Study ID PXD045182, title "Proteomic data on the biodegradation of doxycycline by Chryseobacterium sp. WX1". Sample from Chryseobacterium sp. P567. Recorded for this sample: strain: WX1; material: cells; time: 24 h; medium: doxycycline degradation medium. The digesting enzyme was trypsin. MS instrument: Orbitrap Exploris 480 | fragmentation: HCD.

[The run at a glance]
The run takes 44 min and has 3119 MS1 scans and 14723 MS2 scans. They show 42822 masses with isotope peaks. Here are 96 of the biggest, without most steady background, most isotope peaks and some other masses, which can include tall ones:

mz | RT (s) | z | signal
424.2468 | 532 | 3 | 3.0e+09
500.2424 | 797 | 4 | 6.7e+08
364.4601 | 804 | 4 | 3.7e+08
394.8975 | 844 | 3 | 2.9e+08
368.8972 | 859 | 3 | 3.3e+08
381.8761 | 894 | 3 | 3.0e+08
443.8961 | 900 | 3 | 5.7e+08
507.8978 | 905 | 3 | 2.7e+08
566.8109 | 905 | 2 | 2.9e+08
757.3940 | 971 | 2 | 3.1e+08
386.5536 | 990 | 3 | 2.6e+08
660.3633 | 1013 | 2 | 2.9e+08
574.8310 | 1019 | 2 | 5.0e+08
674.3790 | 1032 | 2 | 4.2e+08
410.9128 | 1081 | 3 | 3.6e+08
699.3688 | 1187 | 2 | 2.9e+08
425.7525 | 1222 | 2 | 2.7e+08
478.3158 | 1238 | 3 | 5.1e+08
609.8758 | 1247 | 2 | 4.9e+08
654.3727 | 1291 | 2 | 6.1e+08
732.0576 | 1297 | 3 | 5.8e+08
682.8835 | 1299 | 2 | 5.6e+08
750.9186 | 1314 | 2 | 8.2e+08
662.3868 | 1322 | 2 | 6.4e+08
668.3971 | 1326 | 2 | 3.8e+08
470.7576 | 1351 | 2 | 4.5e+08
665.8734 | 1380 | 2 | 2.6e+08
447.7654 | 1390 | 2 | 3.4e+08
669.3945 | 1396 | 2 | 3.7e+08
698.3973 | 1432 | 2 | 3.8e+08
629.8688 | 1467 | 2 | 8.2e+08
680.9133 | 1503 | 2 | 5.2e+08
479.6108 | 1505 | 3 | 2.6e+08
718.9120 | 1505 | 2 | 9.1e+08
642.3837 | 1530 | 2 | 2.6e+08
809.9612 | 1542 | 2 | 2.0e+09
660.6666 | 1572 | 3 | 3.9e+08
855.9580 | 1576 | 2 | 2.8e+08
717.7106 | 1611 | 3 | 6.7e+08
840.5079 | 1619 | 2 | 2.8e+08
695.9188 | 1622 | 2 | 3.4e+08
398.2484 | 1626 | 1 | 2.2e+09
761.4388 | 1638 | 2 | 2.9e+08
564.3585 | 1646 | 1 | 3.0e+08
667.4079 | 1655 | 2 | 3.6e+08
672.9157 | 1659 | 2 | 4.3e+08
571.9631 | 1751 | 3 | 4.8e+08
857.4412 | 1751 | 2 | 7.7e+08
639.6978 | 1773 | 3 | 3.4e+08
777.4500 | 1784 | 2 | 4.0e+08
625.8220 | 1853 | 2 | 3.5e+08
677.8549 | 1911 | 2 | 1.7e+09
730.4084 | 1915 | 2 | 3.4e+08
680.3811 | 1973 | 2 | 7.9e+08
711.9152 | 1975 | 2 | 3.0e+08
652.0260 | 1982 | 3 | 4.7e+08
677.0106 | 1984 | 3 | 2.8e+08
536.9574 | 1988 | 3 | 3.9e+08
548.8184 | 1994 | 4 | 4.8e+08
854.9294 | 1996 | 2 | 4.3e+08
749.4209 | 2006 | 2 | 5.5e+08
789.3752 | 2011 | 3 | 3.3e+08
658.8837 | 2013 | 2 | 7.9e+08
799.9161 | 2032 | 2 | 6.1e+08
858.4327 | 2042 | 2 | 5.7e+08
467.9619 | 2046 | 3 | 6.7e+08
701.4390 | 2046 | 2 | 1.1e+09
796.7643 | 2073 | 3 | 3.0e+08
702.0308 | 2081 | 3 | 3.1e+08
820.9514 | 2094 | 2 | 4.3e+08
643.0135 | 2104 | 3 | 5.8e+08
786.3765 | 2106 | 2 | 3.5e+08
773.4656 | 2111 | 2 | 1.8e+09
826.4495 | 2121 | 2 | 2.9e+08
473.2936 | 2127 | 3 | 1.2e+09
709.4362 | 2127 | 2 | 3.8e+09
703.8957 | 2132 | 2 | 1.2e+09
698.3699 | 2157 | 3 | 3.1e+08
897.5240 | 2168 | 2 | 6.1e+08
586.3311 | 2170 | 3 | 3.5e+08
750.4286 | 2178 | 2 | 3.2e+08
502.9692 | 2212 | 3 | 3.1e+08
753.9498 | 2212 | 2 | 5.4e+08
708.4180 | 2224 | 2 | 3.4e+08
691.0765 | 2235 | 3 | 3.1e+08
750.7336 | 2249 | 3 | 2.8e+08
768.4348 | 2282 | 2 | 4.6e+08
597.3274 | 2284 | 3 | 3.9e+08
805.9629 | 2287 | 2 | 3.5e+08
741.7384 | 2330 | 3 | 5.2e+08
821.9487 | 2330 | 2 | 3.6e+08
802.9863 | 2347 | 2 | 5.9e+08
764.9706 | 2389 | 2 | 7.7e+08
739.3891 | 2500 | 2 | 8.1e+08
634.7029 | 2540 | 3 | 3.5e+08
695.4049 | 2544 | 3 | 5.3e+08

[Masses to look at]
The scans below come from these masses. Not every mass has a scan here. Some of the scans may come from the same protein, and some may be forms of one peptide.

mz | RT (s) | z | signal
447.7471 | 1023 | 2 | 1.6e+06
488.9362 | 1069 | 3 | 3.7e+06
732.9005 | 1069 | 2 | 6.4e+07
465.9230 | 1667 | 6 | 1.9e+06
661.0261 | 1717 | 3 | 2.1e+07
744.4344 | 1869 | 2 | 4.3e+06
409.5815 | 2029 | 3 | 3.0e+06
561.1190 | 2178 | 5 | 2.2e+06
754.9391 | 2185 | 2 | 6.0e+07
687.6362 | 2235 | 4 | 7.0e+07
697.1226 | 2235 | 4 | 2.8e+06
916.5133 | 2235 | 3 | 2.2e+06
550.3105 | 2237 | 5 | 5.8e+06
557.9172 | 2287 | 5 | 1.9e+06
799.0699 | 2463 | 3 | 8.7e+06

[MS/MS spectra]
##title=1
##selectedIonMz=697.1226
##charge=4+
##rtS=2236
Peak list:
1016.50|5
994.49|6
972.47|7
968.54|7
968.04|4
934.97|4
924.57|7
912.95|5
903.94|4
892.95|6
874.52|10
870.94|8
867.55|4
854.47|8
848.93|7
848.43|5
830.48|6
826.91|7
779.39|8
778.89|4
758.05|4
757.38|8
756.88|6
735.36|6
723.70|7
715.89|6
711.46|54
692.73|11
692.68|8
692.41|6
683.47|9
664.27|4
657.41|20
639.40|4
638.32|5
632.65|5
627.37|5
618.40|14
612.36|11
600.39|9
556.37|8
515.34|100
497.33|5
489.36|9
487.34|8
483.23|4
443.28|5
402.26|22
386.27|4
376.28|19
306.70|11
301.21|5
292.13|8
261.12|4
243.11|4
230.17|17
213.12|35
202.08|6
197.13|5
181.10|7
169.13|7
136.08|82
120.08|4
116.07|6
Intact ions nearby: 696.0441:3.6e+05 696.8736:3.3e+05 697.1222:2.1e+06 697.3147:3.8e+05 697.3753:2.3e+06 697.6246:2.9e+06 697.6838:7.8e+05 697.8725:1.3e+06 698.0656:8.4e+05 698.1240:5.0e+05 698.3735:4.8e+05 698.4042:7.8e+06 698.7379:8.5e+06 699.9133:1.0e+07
Labelled peaks: imm(Y) at 136.08, int. PV-CO at 169.13, int. PV at 197.13, tag ion at 230.17, int. QN at 243.11, int. YQ at 292.13, b1 at 301.21, y1 at 376.28, b2 at 402.26, y6-NH3^2+ at 483.23, a3 at 487.34, y2 at 489.36, b3-H2O at 497.33, b3 at 515.34, y3-H2O at 600.39, y3 at 618.40, a5 at 683.47, b5 at 711.46, y12^2+ at 778.89, y13-NH3^2+ at 826.91, b6 at 874.52
Candidate: (tmt)-ATIPVYQNITTTAVTNPDEIK(tmt) + a calcium ion in place of two protons (+37.947 Da) (site open) (tentative, 40%) / something else (tentative, 60%)
From: Malonyl CoA-acyl carrier protein transacylase (fabD, A0A411DR06, Chryseobacterium indologenes), if the peptide is right

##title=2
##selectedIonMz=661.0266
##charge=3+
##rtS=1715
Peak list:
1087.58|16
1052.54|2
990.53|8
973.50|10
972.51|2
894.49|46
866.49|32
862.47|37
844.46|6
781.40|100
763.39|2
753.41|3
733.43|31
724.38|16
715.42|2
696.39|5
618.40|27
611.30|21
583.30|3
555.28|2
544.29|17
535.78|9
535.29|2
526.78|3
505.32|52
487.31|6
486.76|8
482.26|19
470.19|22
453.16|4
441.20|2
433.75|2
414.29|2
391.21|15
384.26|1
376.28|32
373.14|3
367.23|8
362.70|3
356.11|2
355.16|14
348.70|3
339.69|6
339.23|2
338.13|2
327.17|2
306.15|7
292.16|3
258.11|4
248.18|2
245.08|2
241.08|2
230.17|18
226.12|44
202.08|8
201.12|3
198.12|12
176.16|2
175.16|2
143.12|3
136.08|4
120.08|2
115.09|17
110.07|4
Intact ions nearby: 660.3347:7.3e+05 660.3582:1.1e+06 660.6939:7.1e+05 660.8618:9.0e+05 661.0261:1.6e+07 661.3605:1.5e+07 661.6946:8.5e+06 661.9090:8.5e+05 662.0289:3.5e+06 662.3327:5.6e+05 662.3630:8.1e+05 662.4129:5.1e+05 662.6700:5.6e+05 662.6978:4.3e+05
Labelled peaks: imm(H) at 110.07, int. PQ-CO at 198.12, int. PQ at 226.12, tag ion at 230.17, int. DE at 245.08, int. QE at 258.11, b3^2+ at 306.15, a1 at 339.23, int. PQE at 355.16, b4^2+ at 362.70, b1 at 367.23, int. QED at 373.14, y1 at 376.28, b5^2+ at 391.21, int. PQED at 470.19, b2 at 482.26, y6-H2O^2+ at 486.76, y2-H2O at 487.31, y2 at 505.32, y7-H2O^2+ at 535.29, y7-NH3^2+ at 535.78, y7^2+ at 544.29, a3 at 583.30, b3 at 611.30, y3 at 618.40, a4 at 696.39, y4-H2O at 715.42, b4 at 724.38, y4 at 733.43, a5 at 753.41, b5-H2O at 763.39, b5 at 781.40, y5-H2O at 844.46, y5 at 862.47, a6 at 866.49, b6 at 894.49, y6-H2O at 972.51, y6-NH3 at 973.50, y6 at 990.53, y7 at 1087.58
Candidate: (tmt)-HDELGIPQEDIEK(tmt) (confident, 99%)
From: Lon protease (lon, A0A411DP11, Chryseobacterium indologenes)

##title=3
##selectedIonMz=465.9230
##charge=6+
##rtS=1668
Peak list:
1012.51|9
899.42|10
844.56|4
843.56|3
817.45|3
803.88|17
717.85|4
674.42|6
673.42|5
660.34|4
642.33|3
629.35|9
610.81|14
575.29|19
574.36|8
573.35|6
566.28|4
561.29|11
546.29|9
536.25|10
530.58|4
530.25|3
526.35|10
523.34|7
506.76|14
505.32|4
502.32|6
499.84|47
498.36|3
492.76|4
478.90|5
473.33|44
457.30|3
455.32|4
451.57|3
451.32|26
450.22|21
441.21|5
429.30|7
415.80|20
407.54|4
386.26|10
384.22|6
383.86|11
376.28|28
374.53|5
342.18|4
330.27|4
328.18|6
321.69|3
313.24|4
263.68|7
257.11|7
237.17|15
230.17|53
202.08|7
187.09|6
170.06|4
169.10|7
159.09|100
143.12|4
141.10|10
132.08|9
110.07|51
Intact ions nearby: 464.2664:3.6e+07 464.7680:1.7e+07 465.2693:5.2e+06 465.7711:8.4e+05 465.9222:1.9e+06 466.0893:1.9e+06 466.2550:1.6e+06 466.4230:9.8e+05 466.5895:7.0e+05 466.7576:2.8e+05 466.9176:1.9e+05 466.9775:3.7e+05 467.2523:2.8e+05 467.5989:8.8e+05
Labelled peaks: imm(H) at 110.07, int. PA-CO at 141.10, imm(W) at 159.09, int. PA at 169.10, tag ion at 230.17, y2^2+ at 237.17, b4^2+ at 342.18, y1 at 376.28, b8^3+ at 383.86, b2 at 386.26, b9^3+ at 407.54, y3^2+ at 415.80, int. AK(tmt) at 429.30, b6-H2O^2+ at 441.21, b6^2+ at 450.22, y4^2+ at 451.32, y2-H2O at 455.32, y2 at 473.33, b11^3+ at 478.90, y5^2+ at 499.84, b7^2+ at 506.76, int. PAK(tmt) at 526.35, b13^3+ at 536.25, b3 at 546.29, b8-H2O^2+ at 566.28, b8^2+ at 575.29, b9^2+ at 610.81, b10^2+ at 660.34, b11^2+ at 717.85, b13^2+ at 803.88, b6 at 899.42, b7 at 1012.51
Candidate: (tmt)-GVC(cam)HTDLHAVDGDWPAK(tmt)PK(tmt) (confident, 99%)
From: alcohol dehydrogenase (AOB46_21300, A0A0N0ITZ9, Chryseobacterium indologenes)

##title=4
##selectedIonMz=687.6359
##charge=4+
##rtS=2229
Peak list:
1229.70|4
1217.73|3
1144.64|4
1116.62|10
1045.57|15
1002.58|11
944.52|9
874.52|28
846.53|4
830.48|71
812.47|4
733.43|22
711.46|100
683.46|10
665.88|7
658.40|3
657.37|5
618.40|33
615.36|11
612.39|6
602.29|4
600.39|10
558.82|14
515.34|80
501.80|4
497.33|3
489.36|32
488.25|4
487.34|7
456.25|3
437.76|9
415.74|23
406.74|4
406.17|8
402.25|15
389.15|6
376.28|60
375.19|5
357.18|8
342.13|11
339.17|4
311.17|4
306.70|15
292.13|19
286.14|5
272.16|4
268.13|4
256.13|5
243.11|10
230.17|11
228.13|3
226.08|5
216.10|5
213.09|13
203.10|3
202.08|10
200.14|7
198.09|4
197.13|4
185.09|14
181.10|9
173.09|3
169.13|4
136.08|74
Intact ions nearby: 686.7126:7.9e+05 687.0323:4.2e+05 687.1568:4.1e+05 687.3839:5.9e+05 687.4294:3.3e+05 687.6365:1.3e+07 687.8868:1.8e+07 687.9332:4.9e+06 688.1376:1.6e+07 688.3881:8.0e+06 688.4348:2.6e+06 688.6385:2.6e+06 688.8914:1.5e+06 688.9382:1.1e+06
Labelled peaks: imm(Y) at 136.08, int. PV-CO at 169.13, int. TA at 173.09, int. PD-CO at 185.09, int. PV at 197.13, int. TN-H2O at 198.09, int. NI-CO at 200.14, int. TT at 203.10, int. PD at 213.09, int. TN at 216.10, int. NI at 228.13, tag ion at 230.17, int. QN at 243.11, int. TAV at 272.16, int. YQ at 292.13, int. PDE at 342.13, int. TTTA at 375.19, y1 at 376.28, b2 at 402.25, int. YQN at 406.17, y5-H2O^2+ at 406.74, y5^2+ at 415.74, a3 at 487.34, int. PVYQ at 488.25, y2 at 489.36, b3-H2O at 497.33, b3 at 515.34, y3-H2O at 600.39, int. PVYQN at 602.29, b4 at 612.39, y3 at 618.40, a5 at 683.46, b5 at 711.46, y4 at 733.43, y5-H2O at 812.47, y5 at 830.48, a6 at 846.53, b6 at 874.52, y6 at 944.52, b7 at 1002.58, y7 at 1045.57, b8 at 1116.62, y8 at 1144.64, b9 at 1229.70
Candidate: (tmt)-ATIPVYQNITTTAVTNPDEIK(tmt) (confident, 99%)
From: Malonyl CoA-acyl carrier protein transacylase (fabD, A0A411DR06, Chryseobacterium indologenes)

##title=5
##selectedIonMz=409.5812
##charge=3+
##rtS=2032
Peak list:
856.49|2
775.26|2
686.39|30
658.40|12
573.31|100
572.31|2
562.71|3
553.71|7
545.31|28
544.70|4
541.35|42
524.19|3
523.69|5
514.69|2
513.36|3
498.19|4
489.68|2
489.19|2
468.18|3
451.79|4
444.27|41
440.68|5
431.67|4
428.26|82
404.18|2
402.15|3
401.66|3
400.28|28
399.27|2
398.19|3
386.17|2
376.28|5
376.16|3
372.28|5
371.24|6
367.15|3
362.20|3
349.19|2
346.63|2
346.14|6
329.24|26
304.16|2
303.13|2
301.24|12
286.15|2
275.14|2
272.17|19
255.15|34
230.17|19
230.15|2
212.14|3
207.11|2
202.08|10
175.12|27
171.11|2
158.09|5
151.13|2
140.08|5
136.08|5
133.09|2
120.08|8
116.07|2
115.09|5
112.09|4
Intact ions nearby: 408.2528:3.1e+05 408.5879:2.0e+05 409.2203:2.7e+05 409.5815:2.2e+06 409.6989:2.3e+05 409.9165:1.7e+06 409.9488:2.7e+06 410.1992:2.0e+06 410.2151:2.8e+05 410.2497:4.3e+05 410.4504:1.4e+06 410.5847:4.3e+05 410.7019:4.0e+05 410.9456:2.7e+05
Labelled peaks: imm(R-NH3) at 112.09, y1-NH3 at 158.09, int. LG at 171.11, y1 at 175.12, tag ion at 230.17, y2-NH3 at 255.15, y2 at 272.17, a1 at 301.24, b1 at 329.24, y3 at 371.24, y4 at 428.26, b2 at 444.27, y5 at 541.35, a3 at 545.31, b3 at 573.31, a4 at 658.40, b4 at 686.39, b6 at 856.49
Candidate: (tmt)-VDEILGVPR (confident, 99%)
From: Lon protease (lon, A0A411DP11, Chryseobacterium indologenes)

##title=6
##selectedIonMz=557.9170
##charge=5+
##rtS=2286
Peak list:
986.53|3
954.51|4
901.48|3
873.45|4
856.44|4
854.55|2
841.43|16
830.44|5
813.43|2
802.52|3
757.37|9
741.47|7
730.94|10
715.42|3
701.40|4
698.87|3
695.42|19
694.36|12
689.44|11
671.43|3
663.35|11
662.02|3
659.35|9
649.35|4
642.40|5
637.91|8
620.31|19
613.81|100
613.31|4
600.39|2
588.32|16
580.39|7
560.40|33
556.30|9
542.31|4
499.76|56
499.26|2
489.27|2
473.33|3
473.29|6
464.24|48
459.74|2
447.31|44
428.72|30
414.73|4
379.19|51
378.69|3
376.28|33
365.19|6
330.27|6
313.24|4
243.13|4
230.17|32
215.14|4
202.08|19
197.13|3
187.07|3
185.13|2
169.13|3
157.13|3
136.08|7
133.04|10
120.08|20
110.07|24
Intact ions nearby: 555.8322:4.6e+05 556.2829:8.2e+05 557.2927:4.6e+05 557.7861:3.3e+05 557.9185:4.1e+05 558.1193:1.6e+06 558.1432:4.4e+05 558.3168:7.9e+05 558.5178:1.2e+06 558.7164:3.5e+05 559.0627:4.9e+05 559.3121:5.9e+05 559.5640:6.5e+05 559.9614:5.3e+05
Labelled peaks: imm(H) at 110.07, int. AI-CO at 157.13, int. AI at 185.13, int. AD at 187.07, int. LE-CO at 215.14, tag ion at 230.17, int. LE at 243.13, y1 at 376.28, b5^2+ at 379.19, b6^2+ at 428.72, y2 at 447.31, b7^2+ at 464.24, int. DK(tmt) at 473.29, b3 at 489.27, b8^2+ at 499.76, b9^2+ at 556.30, y3 at 560.40, y6^2+ at 580.39, int. DDK(tmt) at 588.32, int. K(tmt)LE at 600.39, b10^2+ at 613.81, b4 at 620.31, y7^2+ at 637.91, int. ADDK(tmt) at 659.35, b15^3+ at 662.02, b11^2+ at 663.35, y4-H2O at 671.43, y4 at 689.44, y8^2+ at 695.42, b12^2+ at 698.87, int. DDK(tmt)L at 701.40, int. DK(tmt)LE at 715.42, y9^2+ at 730.94, b5 at 757.37, y5 at 802.52, b6 at 856.44
Candidate: (tmt)-AMGMHVAAIDVADDK(tmt)LELAK(tmt) (confident, 99%)
From: alcohol dehydrogenase (AOB46_21300, A0A0N0ITZ9, Chryseobacterium indologenes)

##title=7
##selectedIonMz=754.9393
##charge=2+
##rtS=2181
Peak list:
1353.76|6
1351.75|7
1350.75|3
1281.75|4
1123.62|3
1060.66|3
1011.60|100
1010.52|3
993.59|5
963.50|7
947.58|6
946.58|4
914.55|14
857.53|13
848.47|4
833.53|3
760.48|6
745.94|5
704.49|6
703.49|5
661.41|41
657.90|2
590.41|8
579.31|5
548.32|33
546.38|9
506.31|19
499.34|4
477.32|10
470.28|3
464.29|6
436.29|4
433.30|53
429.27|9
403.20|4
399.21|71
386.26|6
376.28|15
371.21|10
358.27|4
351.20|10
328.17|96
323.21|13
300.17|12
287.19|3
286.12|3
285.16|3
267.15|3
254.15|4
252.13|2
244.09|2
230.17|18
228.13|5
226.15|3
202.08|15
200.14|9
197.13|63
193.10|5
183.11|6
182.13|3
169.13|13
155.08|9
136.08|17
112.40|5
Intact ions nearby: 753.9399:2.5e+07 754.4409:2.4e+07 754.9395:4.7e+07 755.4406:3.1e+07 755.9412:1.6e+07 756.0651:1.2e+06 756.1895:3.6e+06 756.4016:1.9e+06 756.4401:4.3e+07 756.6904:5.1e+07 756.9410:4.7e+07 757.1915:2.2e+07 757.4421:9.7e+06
Labelled peaks: tag ion at 230.17, b1 at 287.19, a2 at 358.27, y1 at 376.28, b2 at 386.26, b3 at 499.34, y3 at 546.38, y4 at 661.41, p-H2O^2+ at 745.94, b6 at 848.47, b7 at 963.50, y8 at 1123.62
Candidate: (tmt)-GVLSFDDGLK(tmt) (leaning, 70%) / something else (doubtful, 30%)
From: Malonyl CoA-acyl carrier protein transacylase (fabD, A0A411DR06, Chryseobacterium indologenes), if the peptide is right

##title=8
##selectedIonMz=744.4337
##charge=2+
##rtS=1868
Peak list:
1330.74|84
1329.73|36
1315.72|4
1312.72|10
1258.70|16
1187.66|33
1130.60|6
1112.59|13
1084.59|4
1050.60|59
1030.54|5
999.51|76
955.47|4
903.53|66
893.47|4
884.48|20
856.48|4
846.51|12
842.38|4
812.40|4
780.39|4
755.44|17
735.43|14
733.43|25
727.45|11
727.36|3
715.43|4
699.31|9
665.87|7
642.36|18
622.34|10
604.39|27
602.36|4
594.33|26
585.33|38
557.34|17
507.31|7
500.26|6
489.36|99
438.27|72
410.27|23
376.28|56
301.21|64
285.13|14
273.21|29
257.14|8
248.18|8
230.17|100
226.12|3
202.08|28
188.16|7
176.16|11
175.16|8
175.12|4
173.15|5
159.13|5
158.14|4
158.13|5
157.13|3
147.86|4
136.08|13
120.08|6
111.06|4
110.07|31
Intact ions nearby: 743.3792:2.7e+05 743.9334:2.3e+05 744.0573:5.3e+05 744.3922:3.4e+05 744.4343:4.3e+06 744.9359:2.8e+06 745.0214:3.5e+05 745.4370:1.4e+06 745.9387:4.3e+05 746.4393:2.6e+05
Labelled peaks: imm(H) at 110.07, imm(F) at 120.08, tag ion at 230.17, int. HF-CO at 257.14, a1 at 273.21, int. HF at 285.13, b1 at 301.21, y1 at 376.28, a2 at 410.27, b2 at 438.27, y2 at 489.36, b7^2+ at 500.26, a3 at 557.34, b3 at 585.33, y8^2+ at 594.33, y3 at 604.39, b4 at 642.36, a5 at 727.45, y4 at 733.43, p-H2O^2+ at 735.43, b5 at 755.44, y5 at 846.51, a6 at 856.48, b6 at 884.48, y6 at 903.53, b7 at 999.51, y7 at 1050.60, a8 at 1084.59, b8 at 1112.59, y8 at 1187.66
Candidate: (tmt)-AHFGLEDIK(tmt) (confident, 99%)
From: Lon protease (lon, A0A411DP11, Chryseobacterium indologenes)

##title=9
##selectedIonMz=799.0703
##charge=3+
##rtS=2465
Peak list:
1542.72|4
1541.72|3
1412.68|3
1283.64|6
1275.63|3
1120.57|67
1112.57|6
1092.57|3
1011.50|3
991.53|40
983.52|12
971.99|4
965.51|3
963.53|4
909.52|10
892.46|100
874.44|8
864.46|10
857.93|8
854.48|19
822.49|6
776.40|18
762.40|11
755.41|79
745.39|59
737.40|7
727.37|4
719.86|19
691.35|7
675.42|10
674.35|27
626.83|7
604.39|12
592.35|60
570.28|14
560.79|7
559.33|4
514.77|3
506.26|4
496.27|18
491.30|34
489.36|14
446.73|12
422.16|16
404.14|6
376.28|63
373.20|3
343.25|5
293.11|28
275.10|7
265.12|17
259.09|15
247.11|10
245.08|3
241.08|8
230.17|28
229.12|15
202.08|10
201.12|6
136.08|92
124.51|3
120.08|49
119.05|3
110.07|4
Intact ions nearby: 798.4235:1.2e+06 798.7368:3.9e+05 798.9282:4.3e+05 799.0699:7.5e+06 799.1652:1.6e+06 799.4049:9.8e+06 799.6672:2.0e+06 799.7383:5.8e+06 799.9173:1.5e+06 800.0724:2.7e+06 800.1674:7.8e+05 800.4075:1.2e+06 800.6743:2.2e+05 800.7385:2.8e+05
Labelled peaks: imm(F) at 120.08, imm(Y) at 136.08, int. VE-CO at 201.12, int. VE at 229.12, tag ion at 230.17, int. EE-H2O at 241.08, int. ED at 245.08, int. YT-H2O at 247.11, int. EE at 259.09, int. YT at 265.12, int. EY-H2O at 275.10, int. EY at 293.11, b1 at 343.25, y1 at 376.28, int. EYE-H2O at 404.14, int. EYE at 422.16, y2 at 491.30, b3 at 559.33, y3 at 592.35, b4 at 674.35, b5-H2O at 727.37, y4-H2O at 737.40, b5 at 745.39, y4 at 755.41, y5 at 854.48, a6 at 864.46, b6-H2O at 874.44, b6 at 892.46, a7 at 963.53, y6-H2O at 965.51, y6 at 983.52, b7 at 991.53, a8 at 1092.57, y7 at 1112.57, b8 at 1120.57, y8 at 1275.63, b9 at 1283.64, b10 at 1412.68, b11 at 1541.72, b11 iso1 at 1542.72
Candidate: (tmt)-ISEDAFVEYEEVYTDK(tmt) (confident, 99%)
From: Guanylate kinase (gmk, A0A411DKA2, Chryseobacterium indologenes)

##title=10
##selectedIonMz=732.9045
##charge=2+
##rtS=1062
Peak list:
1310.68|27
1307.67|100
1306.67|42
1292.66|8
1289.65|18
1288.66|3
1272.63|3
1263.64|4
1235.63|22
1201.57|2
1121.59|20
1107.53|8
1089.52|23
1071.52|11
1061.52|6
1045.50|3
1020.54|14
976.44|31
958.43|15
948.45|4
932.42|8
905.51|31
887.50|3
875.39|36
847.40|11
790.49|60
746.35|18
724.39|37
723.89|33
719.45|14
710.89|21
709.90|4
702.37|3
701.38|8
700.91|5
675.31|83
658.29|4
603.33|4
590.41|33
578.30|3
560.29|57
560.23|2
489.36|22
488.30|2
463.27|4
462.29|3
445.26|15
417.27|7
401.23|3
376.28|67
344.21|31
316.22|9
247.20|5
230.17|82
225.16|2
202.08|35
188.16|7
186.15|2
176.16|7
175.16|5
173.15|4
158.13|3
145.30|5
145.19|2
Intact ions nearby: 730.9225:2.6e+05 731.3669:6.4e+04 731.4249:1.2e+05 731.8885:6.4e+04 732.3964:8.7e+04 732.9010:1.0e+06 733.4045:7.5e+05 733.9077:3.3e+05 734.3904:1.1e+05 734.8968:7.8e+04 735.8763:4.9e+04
Labelled peaks: tag ion at 230.17, a1 at 316.22, b1 at 344.21, y1 at 376.28, a2 at 417.27, b2 at 445.26, y2 at 489.36, b3 at 560.29, y3 at 590.41, b4-NH3 at 658.29, b4 at 675.31, y4 at 719.45, p-H2O^2+ at 723.89, p-NH3^2+ at 724.39, b5 at 746.35, y5 at 790.49, a6 at 847.40, b6 at 875.39, y6-H2O at 887.50, y6 at 905.51, a7 at 948.45, b7-H2O at 958.43, b7 at 976.44, y7 at 1020.54, a8 at 1061.52, b8-H2O at 1071.52, b8 at 1089.52, y8 at 1121.59
Candidate: (tmt)-NTDDAETIK(tmt) (fairly confident, 90%)
From: Guanylate kinase (gmk, A0A411DKA2, Chryseobacterium indologenes)

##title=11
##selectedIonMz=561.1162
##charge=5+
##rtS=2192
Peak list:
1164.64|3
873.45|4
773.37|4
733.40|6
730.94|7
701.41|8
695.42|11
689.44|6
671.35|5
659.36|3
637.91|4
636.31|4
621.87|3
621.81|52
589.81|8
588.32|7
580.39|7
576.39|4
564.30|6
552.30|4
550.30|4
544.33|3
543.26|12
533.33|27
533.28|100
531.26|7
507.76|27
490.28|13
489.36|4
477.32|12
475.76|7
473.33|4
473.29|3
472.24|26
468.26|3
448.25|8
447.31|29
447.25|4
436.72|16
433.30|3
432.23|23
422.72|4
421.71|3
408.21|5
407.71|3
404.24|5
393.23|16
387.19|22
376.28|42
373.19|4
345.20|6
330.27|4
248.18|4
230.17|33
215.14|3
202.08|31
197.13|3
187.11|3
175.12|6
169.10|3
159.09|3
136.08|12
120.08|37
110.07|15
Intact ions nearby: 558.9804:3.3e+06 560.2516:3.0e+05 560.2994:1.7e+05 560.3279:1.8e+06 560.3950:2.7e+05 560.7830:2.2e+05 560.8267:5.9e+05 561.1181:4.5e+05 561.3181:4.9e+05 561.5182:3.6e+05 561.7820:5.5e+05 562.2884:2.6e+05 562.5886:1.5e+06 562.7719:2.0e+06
Against scan 6, the neutral mass is about 16.00 Da heavier. Recurring here: scan 6's y1, y2, y4, y6^2+, y7^2+, y8^2+ and y9^2+. Moved by the same mass, divided by the ion's charge: scan 6's b4 to 636.31, b5 to 773.37, b5^2+ to 387.19, b6^2+ to 436.72, b7^2+ to 472.24.
Labelled peaks: imm(H) at 110.07, tag ion at 230.17, y1 at 376.28, b5^2+ at 387.19, b6^2+ at 436.72, y2 at 447.31, b2 at 448.25, b7^2+ at 472.24, b8^2+ at 507.76, b9^2+ at 564.30, y6^2+ at 580.39, int. DDK(tmt) at 588.32, b10^2+ at 621.81, b4 at 636.31, y7^2+ at 637.91, int. ADDK(tmt) at 659.36, b11^2+ at 671.35, y4 at 689.44, y8^2+ at 695.42, y9^2+ at 730.94, b5 at 773.37
Candidate: (tmt)-AM(ox)GMHVAAIDVADDK(tmt)LELAK(tmt) (fairly confident, 85%) / (tmt)-AMGM(ox)HVAAIDVADDK(tmt)LELAK(tmt) (doubtful, 15%)
These differ only in where the modification sits.
From: alcohol dehydrogenase (AOB46_21300, A0A0N0ITZ9, Chryseobacterium indologenes)

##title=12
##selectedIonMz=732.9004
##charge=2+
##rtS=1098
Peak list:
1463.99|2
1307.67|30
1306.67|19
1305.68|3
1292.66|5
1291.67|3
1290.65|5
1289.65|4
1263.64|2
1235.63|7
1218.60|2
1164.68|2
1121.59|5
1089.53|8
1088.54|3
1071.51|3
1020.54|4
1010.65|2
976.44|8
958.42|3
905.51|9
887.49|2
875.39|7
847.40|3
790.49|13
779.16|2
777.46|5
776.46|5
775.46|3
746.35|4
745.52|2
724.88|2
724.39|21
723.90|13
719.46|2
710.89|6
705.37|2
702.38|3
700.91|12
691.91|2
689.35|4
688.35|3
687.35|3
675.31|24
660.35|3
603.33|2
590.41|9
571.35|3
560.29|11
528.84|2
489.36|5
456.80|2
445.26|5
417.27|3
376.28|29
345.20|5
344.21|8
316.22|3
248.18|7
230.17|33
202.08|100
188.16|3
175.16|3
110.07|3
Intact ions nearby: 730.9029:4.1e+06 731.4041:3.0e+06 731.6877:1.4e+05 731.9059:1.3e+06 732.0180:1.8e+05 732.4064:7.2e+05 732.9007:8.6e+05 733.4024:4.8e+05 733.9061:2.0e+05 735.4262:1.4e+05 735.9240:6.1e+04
Same precursor as scan 10. Recurring here: scan 10's b8, y1, y2, y3, y5, y6, y7 and y8.
Labelled peaks: tag ion at 230.17, a1 at 316.22, b1 at 344.21, y1 at 376.28, a2 at 417.27, b2 at 445.26, y2 at 489.36, b3 at 560.29, y3 at 590.41, b4 at 675.31, p-H2O^2+ at 723.90, p-NH3^2+ at 724.39, b5 at 746.35, y5 at 790.49, a6 at 847.40, b6 at 875.39, y6 at 905.51, b7 at 976.44, y7 at 1020.54, b8-H2O at 1071.51, b8 at 1089.53, y8 at 1121.59
Candidate: (tmt)-NTDDAETIK(tmt) (confident, 99%)
From: Guanylate kinase (gmk, A0A411DKA2, Chryseobacterium indologenes)

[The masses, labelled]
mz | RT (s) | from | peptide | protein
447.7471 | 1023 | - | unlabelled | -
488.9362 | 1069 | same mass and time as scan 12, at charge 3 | (tmt)-NTDDAETIK(tmt) | gmk
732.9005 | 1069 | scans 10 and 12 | (tmt)-NTDDAETIK(tmt) | gmk
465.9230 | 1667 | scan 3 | (tmt)-GVC(cam)HTDLHAVDGDWPAK(tmt)PK(tmt) | alcohol dehydrogenase (A0A0N0ITZ9)
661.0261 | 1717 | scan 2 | (tmt)-HDELGIPQEDIEK(tmt) | lon
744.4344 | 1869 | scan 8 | (tmt)-AHFGLEDIK(tmt) | lon
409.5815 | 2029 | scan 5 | (tmt)-VDEILGVPR | lon
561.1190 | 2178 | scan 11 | (tmt)-AM(ox)GMHVAAIDVADDK(tmt)LELAK(tmt) (site uncertain) | alcohol dehydrogenase (A0A0N0ITZ9)
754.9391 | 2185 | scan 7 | (tmt)-GVLSFDDGLK(tmt) (uncertain) | fabD, if the peptide is right
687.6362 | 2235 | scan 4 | (tmt)-ATIPVYQNITTTAVTNPDEIK(tmt) | fabD
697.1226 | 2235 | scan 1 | (tmt)-ATIPVYQNITTTAVTNPDEIK(tmt) + a calcium ion in place of two protons (+37.947 Da) (site open) (only a guess) | fabD, if the peptide is right
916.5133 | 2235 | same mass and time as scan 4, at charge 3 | (tmt)-ATIPVYQNITTTAVTNPDEIK(tmt) | fabD
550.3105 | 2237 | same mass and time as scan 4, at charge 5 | (tmt)-ATIPVYQNITTTAVTNPDEIK(tmt) | fabD
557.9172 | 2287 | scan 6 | (tmt)-AMGMHVAAIDVADDK(tmt)LELAK(tmt) | alcohol dehydrogenase (A0A0N0ITZ9)
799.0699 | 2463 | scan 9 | (tmt)-ISEDAFVEYEEVYTDK(tmt) | gmk

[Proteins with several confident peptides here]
- Scans 2, 5 and 8: 3 peptides of Lon protease (lon, A0A411DP11, Chryseobacterium indologenes). These scans cover residues 352-360, 604-612 and 677-689 of its 801 residues.
- Scans 3, 6 and 11: 2 peptides of alcohol dehydrogenase (AOB46_21300, A0A0N0ITZ9, Chryseobacterium indologenes). These scans cover residues 41-59 and 190-209 of its 344 residues.
- Scans 9, 10 and 12: 2 peptides of Guanylate kinase (gmk, A0A411DKA2, Chryseobacterium indologenes). These scans cover residues 62-77 and 137-145 of its 188 residues.